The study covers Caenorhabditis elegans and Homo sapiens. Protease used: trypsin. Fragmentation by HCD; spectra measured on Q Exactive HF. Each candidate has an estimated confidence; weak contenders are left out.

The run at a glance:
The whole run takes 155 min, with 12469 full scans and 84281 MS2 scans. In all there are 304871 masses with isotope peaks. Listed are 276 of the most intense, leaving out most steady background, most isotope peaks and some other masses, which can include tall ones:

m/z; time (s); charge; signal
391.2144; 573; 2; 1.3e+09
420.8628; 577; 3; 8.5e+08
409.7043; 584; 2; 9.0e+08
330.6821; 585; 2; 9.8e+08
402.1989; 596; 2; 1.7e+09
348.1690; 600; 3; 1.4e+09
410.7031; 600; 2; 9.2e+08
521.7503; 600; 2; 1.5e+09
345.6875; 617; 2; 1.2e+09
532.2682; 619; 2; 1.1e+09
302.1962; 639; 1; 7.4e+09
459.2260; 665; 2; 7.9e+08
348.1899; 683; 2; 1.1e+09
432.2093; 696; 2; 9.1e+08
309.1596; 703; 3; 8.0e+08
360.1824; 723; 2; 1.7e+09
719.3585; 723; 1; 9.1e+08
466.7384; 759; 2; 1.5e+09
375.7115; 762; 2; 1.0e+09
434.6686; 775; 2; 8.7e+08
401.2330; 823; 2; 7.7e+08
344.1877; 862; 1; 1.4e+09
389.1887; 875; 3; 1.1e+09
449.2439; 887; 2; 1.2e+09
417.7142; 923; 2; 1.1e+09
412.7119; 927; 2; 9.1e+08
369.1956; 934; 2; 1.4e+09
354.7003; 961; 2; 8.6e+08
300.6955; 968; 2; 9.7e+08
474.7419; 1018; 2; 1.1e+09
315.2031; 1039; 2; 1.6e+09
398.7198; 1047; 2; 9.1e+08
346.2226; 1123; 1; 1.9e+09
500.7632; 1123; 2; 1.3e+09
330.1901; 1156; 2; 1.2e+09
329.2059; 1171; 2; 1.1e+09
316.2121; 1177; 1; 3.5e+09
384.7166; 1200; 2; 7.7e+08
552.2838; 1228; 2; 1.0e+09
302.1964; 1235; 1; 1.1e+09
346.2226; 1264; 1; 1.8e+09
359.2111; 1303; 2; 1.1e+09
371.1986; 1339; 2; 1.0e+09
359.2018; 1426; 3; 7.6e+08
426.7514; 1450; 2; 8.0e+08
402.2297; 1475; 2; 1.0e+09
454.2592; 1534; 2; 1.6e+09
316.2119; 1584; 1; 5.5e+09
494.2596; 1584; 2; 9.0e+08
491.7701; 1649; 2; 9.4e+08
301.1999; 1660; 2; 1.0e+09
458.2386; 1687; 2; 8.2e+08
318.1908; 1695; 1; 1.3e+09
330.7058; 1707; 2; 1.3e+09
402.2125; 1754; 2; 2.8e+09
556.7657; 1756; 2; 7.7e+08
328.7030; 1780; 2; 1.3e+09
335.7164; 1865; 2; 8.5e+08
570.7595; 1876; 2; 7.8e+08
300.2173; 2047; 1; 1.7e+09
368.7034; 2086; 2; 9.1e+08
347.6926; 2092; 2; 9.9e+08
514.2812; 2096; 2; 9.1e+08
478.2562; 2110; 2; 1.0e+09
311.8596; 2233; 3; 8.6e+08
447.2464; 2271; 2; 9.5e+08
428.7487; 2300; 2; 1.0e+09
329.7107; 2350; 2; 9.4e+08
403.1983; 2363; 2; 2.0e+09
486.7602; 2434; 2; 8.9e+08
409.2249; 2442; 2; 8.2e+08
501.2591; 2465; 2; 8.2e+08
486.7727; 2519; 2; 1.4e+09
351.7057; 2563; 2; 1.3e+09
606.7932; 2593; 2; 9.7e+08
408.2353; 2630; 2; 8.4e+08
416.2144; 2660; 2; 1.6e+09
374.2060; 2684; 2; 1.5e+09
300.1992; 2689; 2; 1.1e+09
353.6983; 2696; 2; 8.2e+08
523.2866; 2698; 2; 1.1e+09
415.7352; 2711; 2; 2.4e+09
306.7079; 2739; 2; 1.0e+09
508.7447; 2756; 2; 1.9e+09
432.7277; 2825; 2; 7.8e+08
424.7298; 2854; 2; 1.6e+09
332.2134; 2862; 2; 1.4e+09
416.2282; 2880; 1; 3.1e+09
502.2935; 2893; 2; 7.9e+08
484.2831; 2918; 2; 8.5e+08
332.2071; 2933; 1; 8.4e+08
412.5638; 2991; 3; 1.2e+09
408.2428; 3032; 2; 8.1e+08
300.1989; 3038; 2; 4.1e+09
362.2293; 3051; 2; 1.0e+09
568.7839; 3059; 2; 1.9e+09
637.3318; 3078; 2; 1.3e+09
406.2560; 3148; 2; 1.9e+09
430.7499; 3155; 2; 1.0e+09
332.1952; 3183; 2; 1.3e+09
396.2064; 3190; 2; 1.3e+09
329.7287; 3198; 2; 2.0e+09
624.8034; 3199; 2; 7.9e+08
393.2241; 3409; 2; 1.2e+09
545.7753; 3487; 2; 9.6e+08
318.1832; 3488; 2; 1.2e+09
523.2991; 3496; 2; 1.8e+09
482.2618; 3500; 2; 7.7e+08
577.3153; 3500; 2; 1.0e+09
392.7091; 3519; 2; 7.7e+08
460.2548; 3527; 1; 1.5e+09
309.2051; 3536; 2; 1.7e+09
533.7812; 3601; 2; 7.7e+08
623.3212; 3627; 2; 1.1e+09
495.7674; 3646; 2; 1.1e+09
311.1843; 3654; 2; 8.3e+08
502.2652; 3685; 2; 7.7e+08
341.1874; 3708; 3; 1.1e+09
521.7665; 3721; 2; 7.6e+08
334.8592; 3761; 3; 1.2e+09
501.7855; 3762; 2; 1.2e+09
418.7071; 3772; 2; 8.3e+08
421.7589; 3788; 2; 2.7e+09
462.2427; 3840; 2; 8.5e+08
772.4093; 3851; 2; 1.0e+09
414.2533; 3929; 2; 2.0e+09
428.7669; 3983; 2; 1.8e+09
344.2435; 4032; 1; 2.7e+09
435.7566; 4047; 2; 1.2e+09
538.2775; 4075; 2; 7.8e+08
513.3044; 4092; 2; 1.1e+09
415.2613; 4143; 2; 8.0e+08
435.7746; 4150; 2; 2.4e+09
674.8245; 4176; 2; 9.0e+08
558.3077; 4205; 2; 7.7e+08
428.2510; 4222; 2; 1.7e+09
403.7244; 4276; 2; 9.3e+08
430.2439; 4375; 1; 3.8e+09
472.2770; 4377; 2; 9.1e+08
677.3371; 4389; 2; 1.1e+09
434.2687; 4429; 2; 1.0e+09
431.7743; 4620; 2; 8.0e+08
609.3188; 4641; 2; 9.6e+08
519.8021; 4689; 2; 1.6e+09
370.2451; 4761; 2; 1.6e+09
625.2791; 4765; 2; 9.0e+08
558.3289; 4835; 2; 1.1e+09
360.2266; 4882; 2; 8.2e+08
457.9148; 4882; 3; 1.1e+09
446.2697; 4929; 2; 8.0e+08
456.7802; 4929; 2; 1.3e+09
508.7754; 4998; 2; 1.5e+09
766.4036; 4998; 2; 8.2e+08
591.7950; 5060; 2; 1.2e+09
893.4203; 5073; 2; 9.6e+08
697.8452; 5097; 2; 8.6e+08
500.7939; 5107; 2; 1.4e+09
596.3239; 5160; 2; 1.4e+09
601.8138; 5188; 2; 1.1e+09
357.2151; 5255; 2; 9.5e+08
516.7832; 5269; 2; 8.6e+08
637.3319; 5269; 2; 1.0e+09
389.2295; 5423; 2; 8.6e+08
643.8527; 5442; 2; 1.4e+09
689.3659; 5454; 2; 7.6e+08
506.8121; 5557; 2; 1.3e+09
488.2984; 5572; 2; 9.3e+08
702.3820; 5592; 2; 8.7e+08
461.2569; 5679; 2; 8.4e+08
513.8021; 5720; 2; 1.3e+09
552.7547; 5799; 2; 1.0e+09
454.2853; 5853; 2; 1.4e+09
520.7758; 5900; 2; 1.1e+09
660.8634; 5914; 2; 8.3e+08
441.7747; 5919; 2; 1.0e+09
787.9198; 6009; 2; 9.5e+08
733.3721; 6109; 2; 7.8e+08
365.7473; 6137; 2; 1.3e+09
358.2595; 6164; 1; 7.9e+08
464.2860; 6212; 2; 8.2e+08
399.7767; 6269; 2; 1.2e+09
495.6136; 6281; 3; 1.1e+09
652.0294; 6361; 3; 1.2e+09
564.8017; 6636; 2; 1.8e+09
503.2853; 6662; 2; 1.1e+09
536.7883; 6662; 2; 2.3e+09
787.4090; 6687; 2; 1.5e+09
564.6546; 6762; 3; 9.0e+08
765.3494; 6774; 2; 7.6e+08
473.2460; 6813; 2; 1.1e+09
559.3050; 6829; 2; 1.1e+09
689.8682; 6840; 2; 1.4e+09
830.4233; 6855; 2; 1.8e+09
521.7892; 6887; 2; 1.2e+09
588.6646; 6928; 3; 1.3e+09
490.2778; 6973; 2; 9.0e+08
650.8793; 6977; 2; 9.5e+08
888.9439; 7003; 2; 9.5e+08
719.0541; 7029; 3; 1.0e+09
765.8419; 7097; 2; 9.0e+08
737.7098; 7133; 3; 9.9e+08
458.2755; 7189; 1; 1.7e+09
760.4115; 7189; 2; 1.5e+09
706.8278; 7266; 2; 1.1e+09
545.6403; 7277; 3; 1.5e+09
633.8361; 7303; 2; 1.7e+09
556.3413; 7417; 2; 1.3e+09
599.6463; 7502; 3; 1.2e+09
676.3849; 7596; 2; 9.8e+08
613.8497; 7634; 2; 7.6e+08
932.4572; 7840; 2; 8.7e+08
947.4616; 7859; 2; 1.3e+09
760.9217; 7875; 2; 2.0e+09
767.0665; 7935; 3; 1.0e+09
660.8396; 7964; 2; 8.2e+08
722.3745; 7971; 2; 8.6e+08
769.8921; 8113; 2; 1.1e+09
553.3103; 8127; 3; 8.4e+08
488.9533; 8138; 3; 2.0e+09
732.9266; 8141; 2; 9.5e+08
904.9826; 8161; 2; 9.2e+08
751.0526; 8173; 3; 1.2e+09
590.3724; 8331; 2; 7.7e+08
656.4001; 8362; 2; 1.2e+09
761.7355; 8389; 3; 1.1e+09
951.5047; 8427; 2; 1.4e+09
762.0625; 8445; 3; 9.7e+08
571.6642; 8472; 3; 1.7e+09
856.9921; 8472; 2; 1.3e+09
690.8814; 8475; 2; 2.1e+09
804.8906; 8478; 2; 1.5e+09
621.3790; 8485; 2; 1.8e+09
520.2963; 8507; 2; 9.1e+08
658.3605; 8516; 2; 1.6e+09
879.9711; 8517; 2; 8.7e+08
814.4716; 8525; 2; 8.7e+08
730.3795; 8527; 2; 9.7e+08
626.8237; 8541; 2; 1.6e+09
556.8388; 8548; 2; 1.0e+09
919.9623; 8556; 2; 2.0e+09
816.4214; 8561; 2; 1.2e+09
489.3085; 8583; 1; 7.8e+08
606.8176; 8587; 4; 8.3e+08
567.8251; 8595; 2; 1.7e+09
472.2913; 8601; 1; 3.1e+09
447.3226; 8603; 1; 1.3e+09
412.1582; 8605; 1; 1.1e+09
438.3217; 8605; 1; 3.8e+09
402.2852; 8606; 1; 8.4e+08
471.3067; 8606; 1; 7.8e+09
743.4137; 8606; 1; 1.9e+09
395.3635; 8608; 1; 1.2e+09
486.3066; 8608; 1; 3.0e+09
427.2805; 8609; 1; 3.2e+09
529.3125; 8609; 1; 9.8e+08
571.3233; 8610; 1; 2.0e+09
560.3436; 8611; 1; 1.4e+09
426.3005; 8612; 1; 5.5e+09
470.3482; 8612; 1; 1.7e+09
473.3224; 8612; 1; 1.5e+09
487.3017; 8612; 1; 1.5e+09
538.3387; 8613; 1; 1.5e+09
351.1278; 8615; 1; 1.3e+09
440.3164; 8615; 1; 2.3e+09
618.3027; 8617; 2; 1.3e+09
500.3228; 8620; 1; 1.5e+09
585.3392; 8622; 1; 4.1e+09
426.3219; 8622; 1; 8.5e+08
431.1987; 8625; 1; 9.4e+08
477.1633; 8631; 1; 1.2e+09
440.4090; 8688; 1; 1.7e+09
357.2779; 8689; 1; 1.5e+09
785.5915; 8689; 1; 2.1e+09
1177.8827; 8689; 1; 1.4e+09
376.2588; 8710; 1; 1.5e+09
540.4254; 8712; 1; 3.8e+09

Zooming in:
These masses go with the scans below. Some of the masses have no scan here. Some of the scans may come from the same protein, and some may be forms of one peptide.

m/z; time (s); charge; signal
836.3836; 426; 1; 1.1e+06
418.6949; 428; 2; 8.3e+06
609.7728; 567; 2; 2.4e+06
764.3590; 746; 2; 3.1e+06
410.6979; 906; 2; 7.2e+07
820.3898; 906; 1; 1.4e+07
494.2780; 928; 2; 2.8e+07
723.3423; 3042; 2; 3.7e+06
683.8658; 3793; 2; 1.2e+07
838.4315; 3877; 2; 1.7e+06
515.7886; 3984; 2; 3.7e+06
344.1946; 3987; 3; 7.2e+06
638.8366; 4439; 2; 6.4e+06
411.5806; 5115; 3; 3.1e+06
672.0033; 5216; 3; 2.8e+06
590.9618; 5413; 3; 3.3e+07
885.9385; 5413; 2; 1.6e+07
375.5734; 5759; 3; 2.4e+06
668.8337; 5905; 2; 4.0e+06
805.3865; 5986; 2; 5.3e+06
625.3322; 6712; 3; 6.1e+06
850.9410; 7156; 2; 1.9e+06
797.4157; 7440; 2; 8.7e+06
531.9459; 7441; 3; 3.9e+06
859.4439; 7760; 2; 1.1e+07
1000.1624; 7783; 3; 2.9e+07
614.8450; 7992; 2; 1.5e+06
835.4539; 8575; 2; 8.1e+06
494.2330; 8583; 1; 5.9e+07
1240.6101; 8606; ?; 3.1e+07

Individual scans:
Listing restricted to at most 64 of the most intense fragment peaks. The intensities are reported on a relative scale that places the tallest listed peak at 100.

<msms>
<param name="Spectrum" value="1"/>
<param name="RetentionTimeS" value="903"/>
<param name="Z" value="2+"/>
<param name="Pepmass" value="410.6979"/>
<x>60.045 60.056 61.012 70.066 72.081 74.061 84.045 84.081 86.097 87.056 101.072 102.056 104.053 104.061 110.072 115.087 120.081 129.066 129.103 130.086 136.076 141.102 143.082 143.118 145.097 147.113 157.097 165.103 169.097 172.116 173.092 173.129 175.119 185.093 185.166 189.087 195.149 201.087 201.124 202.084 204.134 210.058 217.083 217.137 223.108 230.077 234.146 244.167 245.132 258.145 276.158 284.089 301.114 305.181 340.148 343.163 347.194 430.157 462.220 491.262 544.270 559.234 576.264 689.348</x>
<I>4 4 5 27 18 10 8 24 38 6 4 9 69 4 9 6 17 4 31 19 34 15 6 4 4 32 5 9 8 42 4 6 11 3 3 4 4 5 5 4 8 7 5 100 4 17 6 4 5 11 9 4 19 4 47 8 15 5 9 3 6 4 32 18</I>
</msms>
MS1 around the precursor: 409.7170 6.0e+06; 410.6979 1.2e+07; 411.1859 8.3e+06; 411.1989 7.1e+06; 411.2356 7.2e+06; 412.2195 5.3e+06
Best match: MINDAEK (confidence 0.99)
Source protein: Heat shock 70 kDa protein C (hsp-3, P27420)
Matched peaks: [(84.05, "immonium E-H2O"), (84.08, "immonium K-NH3"), (86.10, "immonium L/I"), (87.06, "immonium N"), (102.06, "immonium E"), (104.05, "immonium M"), (129.10, "y1-H2O"), (130.09, "y1-NH3"), (147.11, "y1"), (173.09, "AE-CO internal"), (201.09, "AE internal"), (202.08, "ND-CO internal"), (217.14, "a2"), (230.08, "ND internal"), (245.13, "b2"), (258.15, "y2-H2O"), (276.16, "y2"), (301.11, "NDA internal"), (343.16, "IND internal"), (347.19, "y3"), (430.16, "NDAE internal"), (462.22, "y4"), (559.23, "y5-NH3"), (576.26, "y5"), (689.35, "y6")]

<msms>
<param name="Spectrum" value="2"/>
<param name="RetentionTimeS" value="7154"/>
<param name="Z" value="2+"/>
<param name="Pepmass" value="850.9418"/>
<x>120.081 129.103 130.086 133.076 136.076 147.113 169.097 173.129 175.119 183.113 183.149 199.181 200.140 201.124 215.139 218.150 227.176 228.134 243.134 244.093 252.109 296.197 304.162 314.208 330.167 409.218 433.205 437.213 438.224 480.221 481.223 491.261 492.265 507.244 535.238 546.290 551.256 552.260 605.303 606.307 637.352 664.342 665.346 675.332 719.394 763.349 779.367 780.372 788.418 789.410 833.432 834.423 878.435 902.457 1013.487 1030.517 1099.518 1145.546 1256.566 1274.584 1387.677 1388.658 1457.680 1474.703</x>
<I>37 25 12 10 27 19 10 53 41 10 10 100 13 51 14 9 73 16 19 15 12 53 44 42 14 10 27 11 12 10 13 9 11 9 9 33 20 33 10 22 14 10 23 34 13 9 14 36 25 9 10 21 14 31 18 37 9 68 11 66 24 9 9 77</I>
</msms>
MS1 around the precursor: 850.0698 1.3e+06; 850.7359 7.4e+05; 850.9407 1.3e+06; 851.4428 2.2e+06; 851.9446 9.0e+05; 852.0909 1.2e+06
Best match: ILSLEDQNLELEER (confidence 0.99)
Source protein: Kinesin motor domain-containing protein (CELE_T28C6.7, X5M5W2)
Matched peaks: [(173.13, "LS-CO internal"), (175.12, "y1"), (183.11, "LS-H2O internal"), (199.18, "a2"), (200.14, "NL-CO internal"), (201.12, "LS internal"), (215.14, "LE-CO internal"), (227.18, "b2"), (228.13, "NL internal"), (243.13, "LE internal"), (244.09, "DQ internal"), (296.20, "b3-H2O"), (304.16, "y2"), (314.21, "b3"), (330.17, "SLE internal"), (433.21, "y3"), (507.24, "y8-NH3²⁺"), (546.29, "y4"), (675.33, "y5"), (788.42, "y6"), (902.46, "y7"), (1013.49, "y8-NH3"), (1030.52, "y8"), (1145.55, "y9"), (1256.57, "y10-H2O"), (1274.58, "y10"), (1387.68, "y11"), (1457.68, "y12-NH3"), (1474.70, "y12")]

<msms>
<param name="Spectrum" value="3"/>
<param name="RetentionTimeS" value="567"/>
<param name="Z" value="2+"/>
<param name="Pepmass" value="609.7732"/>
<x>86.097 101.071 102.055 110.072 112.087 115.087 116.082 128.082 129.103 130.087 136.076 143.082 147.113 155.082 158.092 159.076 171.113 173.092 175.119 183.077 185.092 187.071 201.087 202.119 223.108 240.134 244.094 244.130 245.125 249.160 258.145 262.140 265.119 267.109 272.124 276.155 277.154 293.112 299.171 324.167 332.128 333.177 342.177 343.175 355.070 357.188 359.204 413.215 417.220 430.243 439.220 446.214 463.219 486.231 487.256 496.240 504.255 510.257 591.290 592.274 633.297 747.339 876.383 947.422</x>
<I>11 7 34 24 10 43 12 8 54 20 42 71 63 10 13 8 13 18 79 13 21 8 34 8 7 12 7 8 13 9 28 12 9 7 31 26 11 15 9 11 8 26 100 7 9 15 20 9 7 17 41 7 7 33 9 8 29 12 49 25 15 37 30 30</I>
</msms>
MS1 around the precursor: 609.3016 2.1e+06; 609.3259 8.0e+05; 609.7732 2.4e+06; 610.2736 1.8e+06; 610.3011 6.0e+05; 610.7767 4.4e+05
Best match: AAEAENESNQR (confidence 0.99)
Source protein: Kinesin motor domain-containing protein (CELE_T28C6.7, X5M5W2)
Matched peaks: [(101.07, "immonium Q"), (102.06, "immonium E"), (112.09, "immonium R-NH3"), (115.09, "a2"), (143.08, "b2"), (158.09, "y1-NH3"), (175.12, "y1"), (244.13, "a3"), (272.12, "b3"), (417.22, "y3"), (504.26, "y4"), (633.30, "y5"), (747.34, "y6"), (876.38, "y7"), (947.42, "y8")]

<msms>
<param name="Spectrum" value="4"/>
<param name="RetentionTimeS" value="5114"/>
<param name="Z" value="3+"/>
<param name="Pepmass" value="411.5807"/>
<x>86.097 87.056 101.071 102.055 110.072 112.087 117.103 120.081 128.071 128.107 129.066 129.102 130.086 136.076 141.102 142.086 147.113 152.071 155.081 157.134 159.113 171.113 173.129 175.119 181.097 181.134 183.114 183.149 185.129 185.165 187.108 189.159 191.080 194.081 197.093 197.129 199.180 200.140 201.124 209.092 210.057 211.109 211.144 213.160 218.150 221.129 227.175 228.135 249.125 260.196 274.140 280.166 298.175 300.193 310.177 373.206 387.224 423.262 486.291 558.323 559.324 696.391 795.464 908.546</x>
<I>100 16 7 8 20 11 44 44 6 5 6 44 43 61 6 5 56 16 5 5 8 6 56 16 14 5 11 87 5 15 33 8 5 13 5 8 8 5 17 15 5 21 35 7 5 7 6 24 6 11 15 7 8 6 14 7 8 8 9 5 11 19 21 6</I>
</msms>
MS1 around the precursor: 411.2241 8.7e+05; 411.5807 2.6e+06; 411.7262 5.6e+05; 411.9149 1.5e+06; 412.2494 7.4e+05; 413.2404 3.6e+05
Best match: VQPIVSK[+58.0055]LYK (confidence 0.75)
Source protein: Heat shock 70 kDa protein C (hsp-3, P27420), if the peptide is right
Matched peaks: [(86.10, "immonium L/I"), (101.07, "immonium Q"), (129.10, "y1-H2O"), (130.09, "y1-NH3"), (136.08, "immonium Y"), (147.11, "y1"), (200.14, "a2"), (211.11, "b2-NH3"), (228.14, "b2"), (300.19, "IVS internal"), (310.18, "y2"), (373.21, "VSK[+58.0055] internal"), (387.22, "SK[+58.0055]L internal"), (423.26, "y3"), (486.29, "IVSK[+58.0055] internal"), (558.32, "y9-H2O²⁺"), (696.39, "y5"), (795.46, "y6"), (908.55, "y7")]

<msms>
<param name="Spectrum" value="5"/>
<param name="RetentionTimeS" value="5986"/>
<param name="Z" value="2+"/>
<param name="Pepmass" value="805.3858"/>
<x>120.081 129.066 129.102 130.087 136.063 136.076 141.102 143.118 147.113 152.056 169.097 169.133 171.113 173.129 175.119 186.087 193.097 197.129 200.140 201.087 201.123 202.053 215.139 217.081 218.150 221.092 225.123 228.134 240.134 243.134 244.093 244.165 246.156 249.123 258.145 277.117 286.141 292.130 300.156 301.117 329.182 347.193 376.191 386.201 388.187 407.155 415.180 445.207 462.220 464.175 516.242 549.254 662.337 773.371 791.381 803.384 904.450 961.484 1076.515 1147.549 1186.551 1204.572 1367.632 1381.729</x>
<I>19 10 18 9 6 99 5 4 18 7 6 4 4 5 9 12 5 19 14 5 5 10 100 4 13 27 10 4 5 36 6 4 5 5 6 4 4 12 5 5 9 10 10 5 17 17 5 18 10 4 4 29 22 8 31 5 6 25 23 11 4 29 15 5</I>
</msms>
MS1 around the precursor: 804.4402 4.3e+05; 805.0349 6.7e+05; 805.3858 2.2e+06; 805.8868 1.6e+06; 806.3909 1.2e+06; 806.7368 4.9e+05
Best match: EIYGADGIELSDEAK (confidence 0.99)
Source protein: formate--tetrahydrofolate ligase (CELE_K07E3.4, Q21284)
Matched peaks: [(129.07, "GA internal"), (129.10, "y1-H2O"), (130.09, "y1-NH3"), (136.08, "immonium Y"), (143.12, "GI-CO internal"), (147.11, "y1"), (171.11, "GI internal"), (193.10, "YG-CO internal"), (200.14, "y2-H2O"), (201.09, "EA internal"), (201.12, "y2-NH3"), (215.14, "a2"), (218.15, "y2"), (221.09, "YG internal"), (225.12, "b2-H2O"), (243.13, "b2"), (244.09, "GAD internal"), (286.14, "DGI internal"), (292.13, "YGA internal"), (300.16, "GIE internal"), (301.12, "GADG internal"), (329.18, "y3-H2O"), (347.19, "y3"), (388.19, "b3-H2O"), (407.16, "YGAD internal"), (415.18, "DGIE internal"), (445.21, "b4-H2O"), (462.22, "y4"), (516.24, "b5-H2O"), (549.25, "y5"), (662.34, "y6"), (773.37, "y7-H2O"), (791.38, "y7"), (961.48, "y9"), (1076.52, "y10"), (1147.55, "y11"), (1186.55, "y12-H2O"), (1204.57, "y12"), (1367.63, "y13")]

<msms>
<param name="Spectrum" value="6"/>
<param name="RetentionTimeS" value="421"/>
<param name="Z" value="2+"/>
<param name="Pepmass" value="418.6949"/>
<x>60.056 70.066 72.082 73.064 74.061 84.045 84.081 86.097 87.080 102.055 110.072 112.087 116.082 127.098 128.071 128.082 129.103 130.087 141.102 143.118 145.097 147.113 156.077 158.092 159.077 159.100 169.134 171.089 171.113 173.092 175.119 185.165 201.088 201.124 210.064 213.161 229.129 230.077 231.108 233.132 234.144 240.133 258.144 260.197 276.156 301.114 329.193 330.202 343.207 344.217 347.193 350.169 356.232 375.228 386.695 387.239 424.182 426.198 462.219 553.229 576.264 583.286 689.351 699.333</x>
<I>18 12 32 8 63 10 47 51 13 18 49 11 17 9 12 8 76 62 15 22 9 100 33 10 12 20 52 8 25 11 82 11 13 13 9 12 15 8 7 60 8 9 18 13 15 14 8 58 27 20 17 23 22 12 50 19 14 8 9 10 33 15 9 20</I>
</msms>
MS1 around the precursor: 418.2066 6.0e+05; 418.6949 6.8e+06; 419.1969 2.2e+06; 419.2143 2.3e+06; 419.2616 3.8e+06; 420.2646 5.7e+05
Relative to scan 1, the neutral mass is about 15.99 Da heavier. Shared peaks include scan 1's y1, y2, y3, y4, y5 and y6.
Best match: M[+15.9949]INDAEK (confidence 0.99)
Source protein: Heat shock 70 kDa protein C (hsp-3, P27420)
Matched peaks: [(84.05, "immonium E-H2O"), (84.08, "immonium K-NH3"), (86.10, "immonium L/I"), (102.06, "immonium E"), (129.10, "y1-H2O"), (130.09, "y1-NH3"), (147.11, "y1"), (233.13, "a2"), (258.14, "y2-H2O"), (276.16, "y2"), (301.11, "NDA internal"), (347.19, "y3"), (386.70, "parent-CH4SO²⁺"), (426.20, "b4-CH4SO"), (462.22, "y4"), (576.26, "y5"), (689.35, "y6")]

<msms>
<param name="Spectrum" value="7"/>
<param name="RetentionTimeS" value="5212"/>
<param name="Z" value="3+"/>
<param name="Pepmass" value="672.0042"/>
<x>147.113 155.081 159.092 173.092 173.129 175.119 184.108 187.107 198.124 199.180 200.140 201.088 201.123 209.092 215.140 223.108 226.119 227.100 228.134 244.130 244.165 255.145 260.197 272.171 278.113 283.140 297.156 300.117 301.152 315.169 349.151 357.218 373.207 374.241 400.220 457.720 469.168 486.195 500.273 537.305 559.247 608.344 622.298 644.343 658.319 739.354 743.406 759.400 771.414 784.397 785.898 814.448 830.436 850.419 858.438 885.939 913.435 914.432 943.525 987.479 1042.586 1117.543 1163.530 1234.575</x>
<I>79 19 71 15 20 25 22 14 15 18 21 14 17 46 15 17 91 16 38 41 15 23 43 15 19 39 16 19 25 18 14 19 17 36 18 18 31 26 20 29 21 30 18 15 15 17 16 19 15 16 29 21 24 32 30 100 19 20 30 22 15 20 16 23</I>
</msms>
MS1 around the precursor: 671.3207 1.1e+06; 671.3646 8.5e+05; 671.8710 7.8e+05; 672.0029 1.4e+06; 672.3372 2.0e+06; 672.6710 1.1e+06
Best match: DKAEARNELESYAYNLK (confidence 0.99)
Source protein: Heat shock 70 kDa protein C (hsp-3, P27420)
Matched peaks: [(147.11, "y1"), (173.09, "AE-CO internal"), (200.14, "KA internal"), (201.09, "AE internal"), (226.12, "b2-H2O"), (227.10, "b2-NH3"), (228.13, "NL internal"), (244.13, "b2"), (260.20, "y2"), (278.11, "YN internal"), (297.16, "b3-H2O"), (315.17, "b3"), (349.15, "AYN internal"), (357.22, "y3-NH3"), (374.24, "y3"), (400.22, "KAEA internal"), (457.72, "b8²⁺"), (537.31, "y4"), (608.34, "y5"), (622.30, "b11²⁺"), (739.35, "b13²⁺"), (785.90, "y13²⁺"), (850.42, "y14²⁺"), (858.44, "y7"), (885.94, "y15²⁺"), (914.43, "b8"), (987.48, "y8")]

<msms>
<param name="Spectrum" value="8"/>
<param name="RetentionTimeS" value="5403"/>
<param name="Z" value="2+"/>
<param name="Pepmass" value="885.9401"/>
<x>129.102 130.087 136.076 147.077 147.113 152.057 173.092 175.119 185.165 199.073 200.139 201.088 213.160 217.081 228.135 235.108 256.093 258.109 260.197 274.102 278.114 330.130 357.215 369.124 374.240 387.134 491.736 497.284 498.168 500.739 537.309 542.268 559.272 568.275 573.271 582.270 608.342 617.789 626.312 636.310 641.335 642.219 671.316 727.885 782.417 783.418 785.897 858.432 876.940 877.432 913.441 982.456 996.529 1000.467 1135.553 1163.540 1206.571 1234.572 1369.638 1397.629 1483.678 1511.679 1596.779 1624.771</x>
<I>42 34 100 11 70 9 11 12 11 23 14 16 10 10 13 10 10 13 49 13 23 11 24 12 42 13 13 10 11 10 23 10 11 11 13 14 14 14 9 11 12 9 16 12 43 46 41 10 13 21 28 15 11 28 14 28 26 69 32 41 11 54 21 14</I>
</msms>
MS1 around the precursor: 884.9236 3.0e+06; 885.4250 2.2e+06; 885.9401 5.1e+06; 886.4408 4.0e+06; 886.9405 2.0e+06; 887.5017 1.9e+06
Compared with scan 7, this peptide measures about 243.13 Da lighter. Recurring here: scan 7's y1, y2, y3, y4, y5, y7 and y13²⁺. Shifted by that mass, divided by the ion's charge: scan 7's b8 to 671.32 (b6 here), b11²⁺ to 500.74 (b9²⁺ here), b13²⁺ to 617.79 (b11²⁺ here).
Best match: AEARNELESYAYNLK (confidence 0.99)
Source protein: Heat shock 70 kDa protein C (hsp-3, P27420)
Matched peaks: [(129.10, "y1-H2O"), (130.09, "y1-NH3"), (136.08, "immonium Y"), (147.11, "y1"), (173.09, "a2"), (199.07, "ES-H2O internal"), (200.14, "NL-CO internal"), (201.09, "b2"), (217.08, "ES internal"), (228.14, "NL internal"), (235.11, "YA internal"), (260.20, "y2"), (278.11, "YN internal"), (357.22, "y3-NH3"), (374.24, "y3"), (491.74, "b9-H2O²⁺"), (500.74, "b9²⁺"), (537.31, "y4"), (542.27, "b5"), (573.27, "b10-H2O²⁺"), (582.27, "b10²⁺"), (608.34, "y5"), (617.79, "b11²⁺"), (671.32, "b6"), (785.90, "y13²⁺"), (858.43, "y7"), (876.94, "parent-H2O²⁺"), (877.43, "parent-NH3²⁺"), (913.44, "b8"), (982.46, "b9-H2O"), (1000.47, "b9"), (1163.54, "b10"), (1206.57, "a11"), (1234.57, "b11"), (1369.64, "a12"), (1397.63, "b12"), (1483.68, "a13"), (1511.68, "b13"), (1624.77, "b14")]

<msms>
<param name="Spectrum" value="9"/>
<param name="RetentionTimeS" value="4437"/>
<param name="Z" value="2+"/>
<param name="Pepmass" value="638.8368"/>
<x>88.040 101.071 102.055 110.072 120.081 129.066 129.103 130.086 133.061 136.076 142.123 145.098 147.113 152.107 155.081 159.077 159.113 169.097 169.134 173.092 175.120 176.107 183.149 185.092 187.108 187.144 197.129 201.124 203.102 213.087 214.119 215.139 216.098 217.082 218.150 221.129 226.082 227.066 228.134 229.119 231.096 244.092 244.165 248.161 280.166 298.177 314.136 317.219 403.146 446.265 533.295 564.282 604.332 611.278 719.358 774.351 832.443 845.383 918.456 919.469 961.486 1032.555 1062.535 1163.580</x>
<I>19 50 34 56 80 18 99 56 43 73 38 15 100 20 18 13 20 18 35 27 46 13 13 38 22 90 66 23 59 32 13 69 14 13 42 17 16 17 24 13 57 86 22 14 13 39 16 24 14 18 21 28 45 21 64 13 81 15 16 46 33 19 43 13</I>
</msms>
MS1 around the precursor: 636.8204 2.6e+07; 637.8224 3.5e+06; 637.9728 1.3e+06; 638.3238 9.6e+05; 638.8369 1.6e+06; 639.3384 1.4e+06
Best match: LTTELDASEVAK (confidence 0.99)
Source protein: Kinesin motor domain-containing protein (CELE_T28C6.7, X5M5W2)
Matched peaks: [(88.04, "immonium D"), (102.06, "immonium E"), (129.10, "y1-H2O"), (130.09, "y1-NH3"), (147.11, "y1"), (187.14, "a2"), (197.13, "b2-H2O"), (201.12, "y2-NH3"), (215.14, "b2"), (218.15, "y2"), (298.18, "b3-H2O"), (317.22, "y3"), (403.15, "DASE internal"), (446.27, "y4"), (533.30, "y5"), (604.33, "y6"), (719.36, "y7"), (832.44, "y8"), (961.49, "y9"), (1062.54, "y10"), (1163.58, "y11")]

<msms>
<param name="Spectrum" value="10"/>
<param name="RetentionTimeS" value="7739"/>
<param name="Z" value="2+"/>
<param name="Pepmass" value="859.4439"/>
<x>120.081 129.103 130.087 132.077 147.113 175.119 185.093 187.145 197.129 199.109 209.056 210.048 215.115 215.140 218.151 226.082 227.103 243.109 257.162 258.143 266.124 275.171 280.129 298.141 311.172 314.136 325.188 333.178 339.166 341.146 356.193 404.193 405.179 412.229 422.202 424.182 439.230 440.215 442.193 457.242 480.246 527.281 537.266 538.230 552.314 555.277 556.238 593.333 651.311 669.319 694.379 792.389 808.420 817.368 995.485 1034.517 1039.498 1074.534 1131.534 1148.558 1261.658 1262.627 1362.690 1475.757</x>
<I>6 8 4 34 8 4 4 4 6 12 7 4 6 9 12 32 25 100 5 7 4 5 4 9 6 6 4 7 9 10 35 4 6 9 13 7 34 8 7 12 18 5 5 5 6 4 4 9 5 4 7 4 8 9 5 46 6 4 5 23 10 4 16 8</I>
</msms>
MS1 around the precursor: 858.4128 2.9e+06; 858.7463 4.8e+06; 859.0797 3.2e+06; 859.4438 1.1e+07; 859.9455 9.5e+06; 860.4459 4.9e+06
Best match: NQLTINPENTIFDAK (confidence 0.99)
Source protein: Heat shock 70 kDa protein C (hsp-3, P27420) (or a close relative)
Matched peaks: [(120.08, "immonium F"), (129.10, "y1-H2O"), (130.09, "y1-NH3"), (147.11, "y1"), (187.15, "LT-CO internal"), (197.13, "LT-H2O internal"), (199.11, "PE-CO internal"), (215.12, "a2"), (215.14, "LT internal"), (218.15, "y2"), (226.08, "b2-NH3"), (227.10, "PE internal"), (243.11, "b2"), (325.19, "INP internal"), (333.18, "y3"), (339.17, "b3-NH3"), (341.15, "NPE internal"), (356.19, "b3"), (439.23, "b4-H2O"), (440.22, "b4-NH3"), (442.19, "PENT internal"), (457.24, "b4"), (480.25, "y4"), (552.31, "b5-H2O"), (555.28, "PENTI internal"), (593.33, "y5"), (694.38, "y6"), (808.42, "y7"), (1034.52, "y9"), (1131.53, "y10-NH3"), (1148.56, "y10"), (1362.69, "y12")]

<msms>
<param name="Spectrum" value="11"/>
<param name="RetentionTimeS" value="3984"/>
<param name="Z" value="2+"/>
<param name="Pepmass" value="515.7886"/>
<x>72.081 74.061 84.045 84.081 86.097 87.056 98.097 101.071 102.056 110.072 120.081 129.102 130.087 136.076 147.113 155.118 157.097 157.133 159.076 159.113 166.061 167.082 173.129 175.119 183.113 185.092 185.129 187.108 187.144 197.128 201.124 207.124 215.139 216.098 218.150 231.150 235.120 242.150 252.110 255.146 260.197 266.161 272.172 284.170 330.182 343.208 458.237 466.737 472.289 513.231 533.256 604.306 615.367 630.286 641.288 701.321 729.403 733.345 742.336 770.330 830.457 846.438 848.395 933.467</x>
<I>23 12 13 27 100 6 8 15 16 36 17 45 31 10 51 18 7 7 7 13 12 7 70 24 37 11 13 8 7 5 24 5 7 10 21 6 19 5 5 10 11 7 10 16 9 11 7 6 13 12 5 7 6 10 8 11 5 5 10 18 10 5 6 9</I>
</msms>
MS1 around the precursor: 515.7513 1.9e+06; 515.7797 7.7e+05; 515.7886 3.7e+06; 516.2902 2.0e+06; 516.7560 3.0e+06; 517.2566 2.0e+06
Best match: SLTNFALHK (confidence 0.99)
Source protein: Thioredoxin domain-containing protein (CELE_D2092.4, P91194)
Matched peaks: [(74.06, "immonium T"), (84.08, "immonium K-NH3"), (86.10, "immonium L/I"), (87.06, "immonium N"), (110.07, "immonium H"), (120.08, "immonium F"), (129.10, "y1-H2O"), (130.09, "y1-NH3"), (147.11, "y1"), (157.13, "AL-CO internal"), (173.13, "a2"), (183.11, "b2-H2O"), (185.13, "AL internal"), (187.14, "LT-CO internal"), (197.13, "LT-H2O internal"), (201.12, "b2"), (215.14, "LT internal"), (216.10, "TN internal"), (266.16, "y2-H2O"), (284.17, "y2"), (615.37, "y5"), (729.40, "y6"), (830.46, "y7")]

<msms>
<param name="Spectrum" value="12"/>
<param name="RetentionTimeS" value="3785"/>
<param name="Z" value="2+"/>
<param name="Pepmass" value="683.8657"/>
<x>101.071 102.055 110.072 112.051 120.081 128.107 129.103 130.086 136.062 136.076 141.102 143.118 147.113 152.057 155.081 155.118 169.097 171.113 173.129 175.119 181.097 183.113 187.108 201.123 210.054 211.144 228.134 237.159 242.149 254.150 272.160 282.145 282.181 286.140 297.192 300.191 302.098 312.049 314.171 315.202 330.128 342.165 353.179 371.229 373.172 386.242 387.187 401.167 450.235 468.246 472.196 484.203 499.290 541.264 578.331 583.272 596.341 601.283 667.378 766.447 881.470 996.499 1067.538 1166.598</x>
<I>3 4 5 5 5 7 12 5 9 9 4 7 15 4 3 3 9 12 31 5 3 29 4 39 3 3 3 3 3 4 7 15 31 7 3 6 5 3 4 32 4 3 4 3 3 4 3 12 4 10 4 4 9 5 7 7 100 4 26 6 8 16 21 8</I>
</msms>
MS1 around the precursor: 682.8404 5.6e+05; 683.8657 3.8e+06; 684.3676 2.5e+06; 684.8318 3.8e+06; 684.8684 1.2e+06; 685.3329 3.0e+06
Best match: VTVADDVAPP[+15.9949]APAK (confidence 0.80); else VTVADDVAP[+15.9949]PAPAK (confidence 0.05)
The peaks do not settle the modification site.
Source protein: Thioredoxin domain-containing protein (CELE_D2092.4, P91194)
Matched peaks under the best match: [(129.10, "y1-H2O"), (130.09, "y1-NH3"), (141.10, "AP-CO internal"), (143.12, "VA-CO internal"), (147.11, "y1"), (169.10, "AP internal"), (171.11, "VA internal"), (173.13, "a2"), (183.11, "b2-H2O"), (201.12, "b2"), (254.15, "TVA-H2O internal"), (272.16, "TVA internal"), (282.15, "APP[+15.9949] internal"), (282.18, "b3-H2O"), (286.14, "VAD internal"), (297.19, "y3-H2O"), (300.19, "b3"), (302.10, "ADD internal"), (315.20, "y3"), (330.13, "DDV internal"), (371.23, "b4"), (386.24, "y4"), (387.19, "TVAD internal"), (401.17, "VADD internal"), (450.24, "PP[+15.9949]APA internal"), (468.25, "b5-H2O"), (499.29, "y5"), (583.27, "b6-H2O"), (596.34, "y6"), (601.28, "b6"), (667.38, "y7"), (766.45, "y8"), (881.47, "y9"), (996.50, "y10"), (1067.54, "y11"), (1166.60, "y12")]

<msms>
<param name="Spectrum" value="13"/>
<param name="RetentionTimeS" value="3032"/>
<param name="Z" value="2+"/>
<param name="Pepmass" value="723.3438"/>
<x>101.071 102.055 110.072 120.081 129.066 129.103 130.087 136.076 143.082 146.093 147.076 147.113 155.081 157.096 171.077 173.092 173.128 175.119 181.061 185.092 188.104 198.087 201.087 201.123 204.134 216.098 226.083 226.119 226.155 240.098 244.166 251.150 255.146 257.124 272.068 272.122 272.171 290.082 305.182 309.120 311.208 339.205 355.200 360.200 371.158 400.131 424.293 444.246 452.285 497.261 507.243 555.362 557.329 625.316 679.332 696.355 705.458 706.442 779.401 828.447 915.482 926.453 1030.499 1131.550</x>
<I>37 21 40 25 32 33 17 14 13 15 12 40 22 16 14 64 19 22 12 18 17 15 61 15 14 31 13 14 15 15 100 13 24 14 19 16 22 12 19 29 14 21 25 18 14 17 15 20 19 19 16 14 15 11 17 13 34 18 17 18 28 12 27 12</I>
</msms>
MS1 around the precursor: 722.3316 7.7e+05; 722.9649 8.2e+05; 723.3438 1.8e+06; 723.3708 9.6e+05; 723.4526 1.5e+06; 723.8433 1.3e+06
Best match: AENTDSGDVLAEPK (confidence 0.99)
Source protein: Xaa-Pro dipeptidase (CELE_K12C11.1, O44995)
Matched peaks: [(102.06, "immonium E"), (129.10, "y1-H2O"), (130.09, "y1-NH3"), (147.11, "y1"), (173.09, "a2"), (201.09, "b2"), (226.16, "y2-H2O"), (244.17, "y2"), (272.12, "GDV internal"), (355.20, "y3-H2O"), (444.25, "y4"), (507.24, "y10-NH3²⁺"), (557.33, "y5"), (828.45, "y8"), (915.48, "y9"), (1030.50, "y10"), (1131.55, "y11")]

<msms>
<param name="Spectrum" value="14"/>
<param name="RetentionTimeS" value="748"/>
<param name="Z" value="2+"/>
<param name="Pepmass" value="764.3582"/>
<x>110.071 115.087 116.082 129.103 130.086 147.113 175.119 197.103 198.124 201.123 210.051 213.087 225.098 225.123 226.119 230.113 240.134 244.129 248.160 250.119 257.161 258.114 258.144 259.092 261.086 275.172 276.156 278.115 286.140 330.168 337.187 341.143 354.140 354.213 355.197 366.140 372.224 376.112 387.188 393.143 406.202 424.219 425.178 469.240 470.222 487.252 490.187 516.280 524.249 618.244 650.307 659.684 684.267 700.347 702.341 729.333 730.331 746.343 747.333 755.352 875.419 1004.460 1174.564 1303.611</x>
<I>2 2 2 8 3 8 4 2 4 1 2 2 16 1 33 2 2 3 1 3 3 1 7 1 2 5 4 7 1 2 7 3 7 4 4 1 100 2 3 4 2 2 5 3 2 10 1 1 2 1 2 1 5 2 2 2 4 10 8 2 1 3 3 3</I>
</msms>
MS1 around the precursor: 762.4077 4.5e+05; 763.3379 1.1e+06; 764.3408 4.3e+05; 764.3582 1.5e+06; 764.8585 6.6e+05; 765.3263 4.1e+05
Best match: SHEAVESSNTNPQK (confidence 0.99)
Source protein: Kinesin motor domain-containing protein (CELE_T28C6.7, X5M5W2)
Matched peaks: [(110.07, "immonium H"), (129.10, "y1-H2O"), (130.09, "y1-NH3"), (147.11, "y1"), (197.10, "a2"), (198.12, "PQ-CO internal"), (225.10, "b2"), (226.12, "PQ internal"), (257.16, "y2-H2O"), (258.14, "y2-NH3"), (275.17, "y2"), (354.14, "b3"), (354.21, "y3-H2O"), (355.20, "y3-NH3"), (372.22, "y3"), (387.19, "AVES internal"), (425.18, "b4"), (469.24, "y4-NH3"), (524.25, "b5"), (755.35, "parent-H2O²⁺"), (875.42, "y8"), (1004.46, "y9"), (1174.56, "y11"), (1303.61, "y12")]

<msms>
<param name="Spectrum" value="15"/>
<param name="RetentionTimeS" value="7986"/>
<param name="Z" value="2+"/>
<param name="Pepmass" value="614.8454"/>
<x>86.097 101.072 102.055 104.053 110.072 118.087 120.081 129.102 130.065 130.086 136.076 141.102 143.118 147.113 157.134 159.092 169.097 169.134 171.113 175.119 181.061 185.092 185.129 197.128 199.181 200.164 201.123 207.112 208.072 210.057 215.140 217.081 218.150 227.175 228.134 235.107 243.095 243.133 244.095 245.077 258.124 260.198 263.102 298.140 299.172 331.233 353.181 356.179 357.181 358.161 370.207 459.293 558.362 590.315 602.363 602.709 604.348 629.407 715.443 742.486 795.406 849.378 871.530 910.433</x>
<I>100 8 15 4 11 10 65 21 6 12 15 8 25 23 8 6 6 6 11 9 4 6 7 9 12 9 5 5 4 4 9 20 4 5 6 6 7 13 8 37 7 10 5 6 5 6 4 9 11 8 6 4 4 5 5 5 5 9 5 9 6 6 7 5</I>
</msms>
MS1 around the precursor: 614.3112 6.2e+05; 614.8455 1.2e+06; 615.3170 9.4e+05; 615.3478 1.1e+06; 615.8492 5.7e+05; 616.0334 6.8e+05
Best match: DELEIAVQALK (confidence 0.99)
Source protein: Kinesin motor domain-containing protein (CELE_T28C6.7, X5M5W2)
Matched peaks: [(86.10, "immonium L/I"), (101.07, "immonium Q"), (102.06, "immonium E"), (129.10, "y1-H2O"), (130.09, "y1-NH3"), (147.11, "y1"), (217.08, "a2"), (245.08, "b2"), (260.20, "y2"), (299.17, "AVQ internal"), (331.23, "y3"), (358.16, "b3"), (370.21, "AVQA internal"), (459.29, "y4"), (558.36, "y5"), (742.49, "y7"), (871.53, "y8")]

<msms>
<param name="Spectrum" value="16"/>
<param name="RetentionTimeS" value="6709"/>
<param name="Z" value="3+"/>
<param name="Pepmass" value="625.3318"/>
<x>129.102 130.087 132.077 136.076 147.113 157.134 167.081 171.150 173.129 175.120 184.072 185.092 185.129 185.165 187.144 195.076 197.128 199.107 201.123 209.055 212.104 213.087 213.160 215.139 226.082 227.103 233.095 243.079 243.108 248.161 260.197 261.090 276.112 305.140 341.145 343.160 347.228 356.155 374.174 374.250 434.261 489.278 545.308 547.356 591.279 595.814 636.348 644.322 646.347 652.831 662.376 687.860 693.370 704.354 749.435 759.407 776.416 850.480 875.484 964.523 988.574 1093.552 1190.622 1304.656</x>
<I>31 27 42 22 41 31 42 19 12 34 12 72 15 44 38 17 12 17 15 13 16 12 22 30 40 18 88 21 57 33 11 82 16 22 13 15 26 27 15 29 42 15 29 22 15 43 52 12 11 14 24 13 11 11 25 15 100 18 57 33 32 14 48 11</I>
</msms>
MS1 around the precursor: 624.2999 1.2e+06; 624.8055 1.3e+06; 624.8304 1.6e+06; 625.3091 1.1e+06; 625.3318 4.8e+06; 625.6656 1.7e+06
Relative to scan 10, this peptide measures about 156.10 Da heavier. The peaks in common include that scan's b2. Shifted by that mass: scan 10's y2 to 374.25 (y3 here), y3 to 489.28 (y4 here), y4 to 636.35 (y5 here), y5 to 749.44 (y6 here), y6 to 850.48 (y7 here).
Best match: NQLTINPENTIFDAKR (confidence 0.99)
Source protein: Heat shock 70 kDa protein C (hsp-3, P27420) (or a close relative)
Matched peaks: [(175.12, "y1"), (226.08, "b2-NH3"), (243.11, "b2"), (341.15, "NPE internal"), (374.25, "y3"), (489.28, "y4"), (595.81, "y10²⁺"), (636.35, "y5"), (644.32, "y11-NH3²⁺"), (652.83, "y11²⁺"), (749.44, "y6"), (850.48, "y7"), (964.52, "y8"), (1093.55, "y9"), (1190.62, "y10"), (1304.66, "y11")]

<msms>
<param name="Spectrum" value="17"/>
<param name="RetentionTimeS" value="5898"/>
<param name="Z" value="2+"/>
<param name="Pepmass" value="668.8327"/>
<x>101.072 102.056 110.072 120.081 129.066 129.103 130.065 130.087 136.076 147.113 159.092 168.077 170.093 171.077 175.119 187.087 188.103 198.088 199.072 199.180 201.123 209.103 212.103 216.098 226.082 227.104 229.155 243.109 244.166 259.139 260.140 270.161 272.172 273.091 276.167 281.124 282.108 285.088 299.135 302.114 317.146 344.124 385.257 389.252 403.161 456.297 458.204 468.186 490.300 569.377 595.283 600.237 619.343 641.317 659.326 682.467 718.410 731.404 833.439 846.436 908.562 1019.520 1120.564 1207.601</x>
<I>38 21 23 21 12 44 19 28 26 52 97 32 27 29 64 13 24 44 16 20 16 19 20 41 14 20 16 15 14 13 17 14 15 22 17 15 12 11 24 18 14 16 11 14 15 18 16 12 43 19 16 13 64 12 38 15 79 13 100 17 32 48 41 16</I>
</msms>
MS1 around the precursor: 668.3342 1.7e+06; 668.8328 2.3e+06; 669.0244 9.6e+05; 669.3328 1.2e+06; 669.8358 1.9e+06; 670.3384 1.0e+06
Best match: QSTWDVETLTR picked at isotope +1 (confidence 0.99)
Source protein: Kinesin motor domain-containing protein (CELE_T28C6.7, X5M5W2)
Matched peaks: [(101.07, "a1"), (102.06, "immonium E"), (159.09, "immonium W"), (175.12, "y1"), (188.10, "a2"), (198.09, "b2-H2O"), (199.07, "b2-NH3"), (216.10, "b2"), (259.14, "y2-NH3"), (276.17, "y2"), (299.14, "b3-H2O"), (302.11, "WD internal"), (317.15, "b3"), (389.25, "y3"), (403.16, "TWD internal"), (490.30, "y4"), (600.24, "b5-H2O"), (619.34, "y5"), (659.33, "parent-H2O²⁺"), (718.41, "y6"), (833.44, "y7"), (1019.52, "y8"), (1120.56, "y9"), (1207.60, "y10")]

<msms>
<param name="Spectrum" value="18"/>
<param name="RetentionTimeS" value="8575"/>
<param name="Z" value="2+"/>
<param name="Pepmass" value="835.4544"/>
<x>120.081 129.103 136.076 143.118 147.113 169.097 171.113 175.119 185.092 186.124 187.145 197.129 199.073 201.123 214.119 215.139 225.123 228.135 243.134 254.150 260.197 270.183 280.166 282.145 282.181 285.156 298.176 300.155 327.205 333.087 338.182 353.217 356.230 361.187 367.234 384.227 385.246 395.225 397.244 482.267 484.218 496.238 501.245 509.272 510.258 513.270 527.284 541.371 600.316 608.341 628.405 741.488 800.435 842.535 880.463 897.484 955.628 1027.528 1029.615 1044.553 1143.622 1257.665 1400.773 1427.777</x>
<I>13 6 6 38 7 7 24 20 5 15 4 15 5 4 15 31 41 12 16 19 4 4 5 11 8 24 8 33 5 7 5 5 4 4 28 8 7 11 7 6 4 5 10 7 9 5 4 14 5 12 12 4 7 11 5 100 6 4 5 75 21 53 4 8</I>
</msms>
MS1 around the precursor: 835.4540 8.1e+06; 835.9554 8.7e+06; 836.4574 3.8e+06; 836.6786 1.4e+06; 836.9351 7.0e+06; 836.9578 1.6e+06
Best match: ELGINVFPSLVYYR (confidence 0.99)
Source protein: Thioredoxin domain-containing protein (CELE_D2092.4, P91194)
Matched peaks: [(120.08, "immonium F"), (136.08, "immonium Y"), (175.12, "y1"), (185.09, "PS internal"), (186.12, "NV-CO internal"), (201.12, "SL internal"), (214.12, "NV internal"), (215.14, "a2"), (225.12, "b2-H2O"), (228.14, "IN internal"), (243.13, "b2"), (280.17, "PSL-H2O internal"), (282.15, "b3-H2O"), (285.16, "GIN internal"), (298.18, "PSL internal"), (300.16, "b3"), (338.18, "y2"), (361.19, "NVF internal"), (384.23, "GINV internal"), (395.23, "b4-H2O"), (397.24, "PSLV internal"), (484.22, "y3-NH3"), (501.25, "y3"), (509.27, "b5-H2O"), (510.26, "b5-NH3"), (527.28, "b5"), (600.32, "y4"), (608.34, "b6-H2O"), (800.44, "y6"), (880.46, "y7-NH3"), (897.48, "y7"), (1027.53, "y8-NH3"), (1044.55, "y8"), (1143.62, "y9"), (1257.67, "y10"), (1427.78, "y12")]
Further peaks fit a co-eluting peptide: GLVGC[+57.0215]DLLTISPALLK, charge 2, m/z 835.49; its peaks: y1 147.11, b2 171.11, y2 260.20, b3 270.18, b4 327.21, y5 541.37, y6 628.41, y7 741.49, y8 842.54

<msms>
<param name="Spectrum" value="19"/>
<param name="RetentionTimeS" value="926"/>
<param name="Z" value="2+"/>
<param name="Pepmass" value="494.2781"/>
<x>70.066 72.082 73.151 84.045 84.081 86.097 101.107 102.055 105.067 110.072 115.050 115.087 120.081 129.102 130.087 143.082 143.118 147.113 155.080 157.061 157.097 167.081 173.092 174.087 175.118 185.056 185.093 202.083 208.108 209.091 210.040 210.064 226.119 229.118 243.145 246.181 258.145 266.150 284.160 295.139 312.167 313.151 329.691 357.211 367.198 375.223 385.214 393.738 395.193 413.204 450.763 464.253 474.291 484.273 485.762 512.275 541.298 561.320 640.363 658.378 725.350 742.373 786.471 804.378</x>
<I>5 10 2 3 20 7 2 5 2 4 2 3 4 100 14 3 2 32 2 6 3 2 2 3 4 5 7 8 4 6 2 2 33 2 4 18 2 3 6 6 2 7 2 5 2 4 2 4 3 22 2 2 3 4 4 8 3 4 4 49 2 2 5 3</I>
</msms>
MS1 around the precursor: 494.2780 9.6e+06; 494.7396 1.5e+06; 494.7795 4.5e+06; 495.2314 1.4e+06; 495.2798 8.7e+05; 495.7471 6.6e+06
Best match: SNKPSVEVK (confidence 0.99)
Source protein: Heat shock 70 kDa protein C (hsp-3, P27420)
Matched peaks: [(70.07, "immonium P"), (72.08, "immonium V"), (84.05, "immonium E-H2O"), (84.08, "immonium K-NH3"), (101.11, "immonium K"), (102.06, "immonium E"), (129.10, "y1-H2O"), (130.09, "y1-NH3"), (147.11, "y1"), (174.09, "a2"), (185.06, "b2-NH3"), (202.08, "b2"), (246.18, "y2"), (266.15, "PSV-H2O internal"), (284.16, "PSV internal"), (312.17, "b3-H2O"), (313.15, "b3-NH3"), (329.69, "y6²⁺"), (357.21, "y3-H2O"), (375.22, "y3"), (393.74, "y7²⁺"), (413.20, "PSVE internal"), (450.76, "y8²⁺"), (474.29, "y4"), (485.76, "parent-NH3²⁺"), (512.28, "PSVEV internal"), (561.32, "y5"), (640.36, "y6-H2O"), (658.38, "y6"), (725.35, "b7-NH3"), (742.37, "b7"), (786.47, "y7")]

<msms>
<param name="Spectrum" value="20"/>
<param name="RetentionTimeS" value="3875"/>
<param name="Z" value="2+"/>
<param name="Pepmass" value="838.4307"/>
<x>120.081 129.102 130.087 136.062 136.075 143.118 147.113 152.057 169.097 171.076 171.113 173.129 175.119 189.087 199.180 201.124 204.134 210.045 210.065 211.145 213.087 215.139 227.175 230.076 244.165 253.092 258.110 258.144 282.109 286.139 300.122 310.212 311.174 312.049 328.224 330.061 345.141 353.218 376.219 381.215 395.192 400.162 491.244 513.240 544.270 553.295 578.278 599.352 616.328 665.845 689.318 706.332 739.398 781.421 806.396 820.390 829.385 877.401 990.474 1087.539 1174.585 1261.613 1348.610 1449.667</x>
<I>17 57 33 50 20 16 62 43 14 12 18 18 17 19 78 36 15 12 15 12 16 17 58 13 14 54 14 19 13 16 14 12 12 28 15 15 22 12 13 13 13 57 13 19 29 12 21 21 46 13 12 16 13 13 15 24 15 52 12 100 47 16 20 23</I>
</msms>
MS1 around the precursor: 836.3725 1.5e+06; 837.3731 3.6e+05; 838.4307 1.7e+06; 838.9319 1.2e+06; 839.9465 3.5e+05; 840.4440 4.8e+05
Best match: ILTSSSPLGNQSDTQK (confidence 0.99)
Source protein: Kinesin motor domain-containing protein (CELE_T28C6.7, X5M5W2)
Matched peaks: [(129.10, "y1-H2O"), (130.09, "y1-NH3"), (143.12, "LG-CO internal"), (147.11, "y1"), (171.08, "TS-H2O internal"), (171.11, "LG internal"), (189.09, "TS internal"), (199.18, "a2"), (211.15, "PL internal"), (215.14, "LT internal"), (227.18, "b2"), (258.14, "y2-NH3"), (310.21, "b3-H2O"), (328.22, "b3"), (345.14, "DTQ internal"), (376.22, "y3"), (491.24, "y4"), (544.27, "y10²⁺"), (578.28, "y5"), (689.32, "y6-NH3"), (706.33, "y6"), (820.39, "y7"), (877.40, "y8"), (990.47, "y9"), (1087.54, "y10"), (1174.59, "y11"), (1261.61, "y12"), (1348.61, "y13"), (1449.67, "y14")]

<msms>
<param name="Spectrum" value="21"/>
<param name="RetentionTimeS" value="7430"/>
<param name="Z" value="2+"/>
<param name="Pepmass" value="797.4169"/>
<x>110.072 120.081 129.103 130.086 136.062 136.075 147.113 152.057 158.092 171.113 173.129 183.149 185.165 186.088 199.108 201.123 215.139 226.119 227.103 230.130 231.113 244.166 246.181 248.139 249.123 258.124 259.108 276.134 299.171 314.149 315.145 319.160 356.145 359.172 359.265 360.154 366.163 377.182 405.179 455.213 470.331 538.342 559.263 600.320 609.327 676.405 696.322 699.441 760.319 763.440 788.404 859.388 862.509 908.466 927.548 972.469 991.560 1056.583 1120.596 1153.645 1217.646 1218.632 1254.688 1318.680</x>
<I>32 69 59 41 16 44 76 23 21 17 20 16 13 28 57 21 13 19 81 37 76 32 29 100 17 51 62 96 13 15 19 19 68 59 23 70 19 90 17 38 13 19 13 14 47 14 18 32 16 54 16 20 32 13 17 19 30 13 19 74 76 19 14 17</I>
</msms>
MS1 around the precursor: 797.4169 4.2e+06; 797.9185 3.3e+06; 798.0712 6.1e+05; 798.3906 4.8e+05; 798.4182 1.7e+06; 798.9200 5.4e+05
Best match: QFTPEEVSAM[+15.9949]VLVK (confidence 0.99)
Source protein: Heat shock 70 kDa protein C (hsp-3, P27420)
Matched peaks: [(120.08, "immonium F"), (129.10, "y1-H2O"), (130.09, "y1-NH3"), (147.11, "y1"), (171.11, "TP-CO internal"), (199.11, "TP internal"), (227.10, "PE internal"), (231.11, "FT-H2O internal"), (246.18, "y2"), (248.14, "a2"), (249.12, "FT internal"), (258.12, "b2-H2O"), (259.11, "b2-NH3"), (276.13, "b2"), (356.15, "PEE internal"), (359.17, "b3-H2O"), (359.27, "y3"), (360.15, "b3-NH3"), (377.18, "b3"), (405.18, "VSAM[+15.9949] internal"), (455.21, "PEEV internal"), (600.32, "y11-H2O²⁺"), (609.33, "y11²⁺"), (676.41, "y6"), (699.44, "y7-CH4SO"), (763.44, "y7"), (788.40, "parent-H2O²⁺"), (862.51, "y8"), (927.55, "y9-CH4SO"), (991.56, "y9"), (1120.60, "y10"), (1153.65, "y11-CH4SO"), (1217.65, "y11"), (1254.69, "y12-CH4SO")]

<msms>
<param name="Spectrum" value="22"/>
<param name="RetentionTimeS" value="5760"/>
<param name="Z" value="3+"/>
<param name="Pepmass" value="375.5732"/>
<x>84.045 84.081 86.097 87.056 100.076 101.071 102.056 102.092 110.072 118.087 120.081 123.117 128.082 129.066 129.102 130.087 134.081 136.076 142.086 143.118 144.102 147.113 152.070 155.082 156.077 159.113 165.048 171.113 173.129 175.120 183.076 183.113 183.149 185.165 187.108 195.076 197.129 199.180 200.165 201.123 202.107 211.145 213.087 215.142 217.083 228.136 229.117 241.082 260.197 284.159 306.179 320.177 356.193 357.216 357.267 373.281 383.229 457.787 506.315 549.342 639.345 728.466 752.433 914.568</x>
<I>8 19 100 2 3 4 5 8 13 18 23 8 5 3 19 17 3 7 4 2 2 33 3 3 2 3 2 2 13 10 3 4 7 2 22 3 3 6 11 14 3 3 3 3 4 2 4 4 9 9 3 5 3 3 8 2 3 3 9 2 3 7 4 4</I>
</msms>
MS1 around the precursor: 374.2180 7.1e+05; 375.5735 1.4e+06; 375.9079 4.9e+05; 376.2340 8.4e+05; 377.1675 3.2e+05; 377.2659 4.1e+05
Best match: IPK[+58.0055]VQQLIK (confidence 0.75)
Source protein: Heat shock 70 kDa protein C (hsp-3, P27420) (or a close relative), if the peptide is right
Matched peaks: [(84.05, "immonium Q-NH3"), (84.08, "immonium K-NH3"), (86.10, "immonium L/I"), (101.07, "immonium Q"), (129.10, "y1-H2O"), (130.09, "y1-NH3"), (147.11, "y1"), (183.15, "a2"), (211.15, "b2"), (260.20, "y2"), (356.19, "VQQ internal"), (373.28, "y3"), (383.23, "PK[+58.0055]V internal"), (457.79, "y7²⁺"), (506.32, "y8²⁺"), (639.35, "PK[+58.0055]VQQ internal"), (728.47, "y6"), (752.43, "b6"), (914.57, "y7")]

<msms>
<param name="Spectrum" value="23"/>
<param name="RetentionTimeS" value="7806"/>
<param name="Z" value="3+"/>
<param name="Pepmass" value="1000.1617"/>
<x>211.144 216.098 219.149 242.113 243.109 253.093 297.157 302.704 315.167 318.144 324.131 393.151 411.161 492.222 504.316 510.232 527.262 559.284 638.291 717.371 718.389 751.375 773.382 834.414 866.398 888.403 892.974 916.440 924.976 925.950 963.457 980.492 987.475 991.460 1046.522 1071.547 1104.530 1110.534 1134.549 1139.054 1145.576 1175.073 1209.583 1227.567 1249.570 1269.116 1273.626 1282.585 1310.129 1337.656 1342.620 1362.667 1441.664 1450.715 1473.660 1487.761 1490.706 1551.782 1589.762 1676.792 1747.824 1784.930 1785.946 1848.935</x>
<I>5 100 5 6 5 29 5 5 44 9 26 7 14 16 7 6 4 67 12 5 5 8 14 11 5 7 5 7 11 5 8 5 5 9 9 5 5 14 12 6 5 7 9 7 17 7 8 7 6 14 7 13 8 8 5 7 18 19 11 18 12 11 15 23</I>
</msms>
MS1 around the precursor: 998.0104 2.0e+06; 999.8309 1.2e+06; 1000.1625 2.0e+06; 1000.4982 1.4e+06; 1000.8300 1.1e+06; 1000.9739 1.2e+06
Best match: SQVFSTAADN[+0.9840]QPTVTIQVFEGERPM[+15.9949]TK (confidence 0.50); else SQVFSTAADNQPTVTIQVFEGERPM[+15.9949]TK picked at isotope +1 (confidence 0.20); else SQVFSTAADNQ[+0.9840]PTVTIQVFEGERPM[+15.9949]TK (confidence 0.15)
Source protein: Heat shock 70 kDa protein C (hsp-3, P27420)
Matched peaks under the best match: [(216.10, "b2"), (297.16, "b3-H2O"), (315.17, "b3"), (717.37, "y12-NH3²⁺"), (834.41, "y7"), (892.97, "y16-CH4SO²⁺"), (924.98, "y16²⁺"), (963.46, "y8"), (980.49, "y17-NH3²⁺"), (1046.52, "y18²⁺"), (1110.53, "y9"), (1175.07, "y21²⁺"), (1209.58, "y10"), (1269.12, "y23²⁺"), (1337.66, "y11"), (1450.72, "y12"), (1551.78, "y13"), (1848.94, "y16")]

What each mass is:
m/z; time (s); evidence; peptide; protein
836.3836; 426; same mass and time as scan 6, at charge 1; M[+15.9949]INDAEK; hsp-3
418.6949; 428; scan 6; M[+15.9949]INDAEK; hsp-3
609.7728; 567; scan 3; AAEAENESNQR; Kinesin motor domain-containing protein (X5M5W2)
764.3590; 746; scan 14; SHEAVESSNTNPQK; Kinesin motor domain-containing protein (X5M5W2)
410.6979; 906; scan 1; MINDAEK; hsp-3
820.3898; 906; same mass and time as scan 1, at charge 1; MINDAEK; hsp-3
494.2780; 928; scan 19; SNKPSVEVK; hsp-3
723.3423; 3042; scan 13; AENTDSGDVLAEPK; Xaa-Pro dipeptidase (O44995)
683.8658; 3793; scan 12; VTVADDVAPP[+15.9949]APAK (site uncertain); Thioredoxin domain-containing protein (P91194)
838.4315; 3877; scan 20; ILTSSSPLGNQSDTQK; Kinesin motor domain-containing protein (X5M5W2)
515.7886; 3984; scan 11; SLTNFALHK; Thioredoxin domain-containing protein (P91194)
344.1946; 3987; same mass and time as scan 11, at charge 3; SLTNFALHK; Thioredoxin domain-containing protein (P91194)
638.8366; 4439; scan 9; LTTELDASEVAK; Kinesin motor domain-containing protein (X5M5W2)
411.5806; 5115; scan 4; VQPIVSK[+58.0055]LYK (uncertain); hsp-3, if the peptide is right
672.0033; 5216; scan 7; DKAEARNELESYAYNLK; hsp-3
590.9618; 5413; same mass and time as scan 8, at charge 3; AEARNELESYAYNLK; hsp-3
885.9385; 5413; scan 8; AEARNELESYAYNLK; hsp-3
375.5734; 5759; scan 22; IPK[+58.0055]VQQLIK (uncertain); hsp-3 (or a close relative), if the peptide is right
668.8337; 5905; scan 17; QSTWDVETLTR picked at isotope +1; Kinesin motor domain-containing protein (X5M5W2)
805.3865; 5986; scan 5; EIYGADGIELSDEAK; formate--tetrahydrofolate ligase (Q21284)
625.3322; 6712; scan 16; NQLTINPENTIFDAKR; hsp-3 (or a close relative)
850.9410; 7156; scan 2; ILSLEDQNLELEER; Kinesin motor domain-containing protein (X5M5W2)
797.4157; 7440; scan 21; QFTPEEVSAM[+15.9949]VLVK; hsp-3
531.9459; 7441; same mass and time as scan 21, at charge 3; QFTPEEVSAM[+15.9949]VLVK; hsp-3
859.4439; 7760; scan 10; NQLTINPENTIFDAK; hsp-3 (or a close relative)
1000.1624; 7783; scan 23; SQVFSTAADN[+0.9840]QPTVTIQVFEGERPM[+15.9949]TK (modification uncertain); hsp-3
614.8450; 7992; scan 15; DELEIAVQALK; Kinesin motor domain-containing protein (X5M5W2)
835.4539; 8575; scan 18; ELGINVFPSLVYYR; Thioredoxin domain-containing protein (P91194)
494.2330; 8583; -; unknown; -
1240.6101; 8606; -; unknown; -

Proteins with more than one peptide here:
- Scans 1, 6, 7, 8, 10, 16, 19, 21 and 23: 8 peptides of Heat shock 70 kDa protein C (hsp-3, P27420). These scans cover residues 88-103, 129-137, 144-157, 453-479, 546-552 and 562-578 of its 661 residues. 2 of the peptides could also come from a close relative. Scans 4 and 22 may belong here too.
- Scans 2, 3, 9, 14, 15, 17 and 20: 7 peptides of Kinesin motor domain-containing protein (CELE_T28C6.7, X5M5W2). These scans cover residues 319-330, 623-633, 1026-1055, 1129-1139, 1198-1208 and 1712-1725 of its 2318 residues.
- Scans 11, 12 and 18: 3 peptides of Thioredoxin domain-containing protein (CELE_D2092.4, P91194). These scans cover residues 35-48, 143-156 and 286-294 of its 363 residues.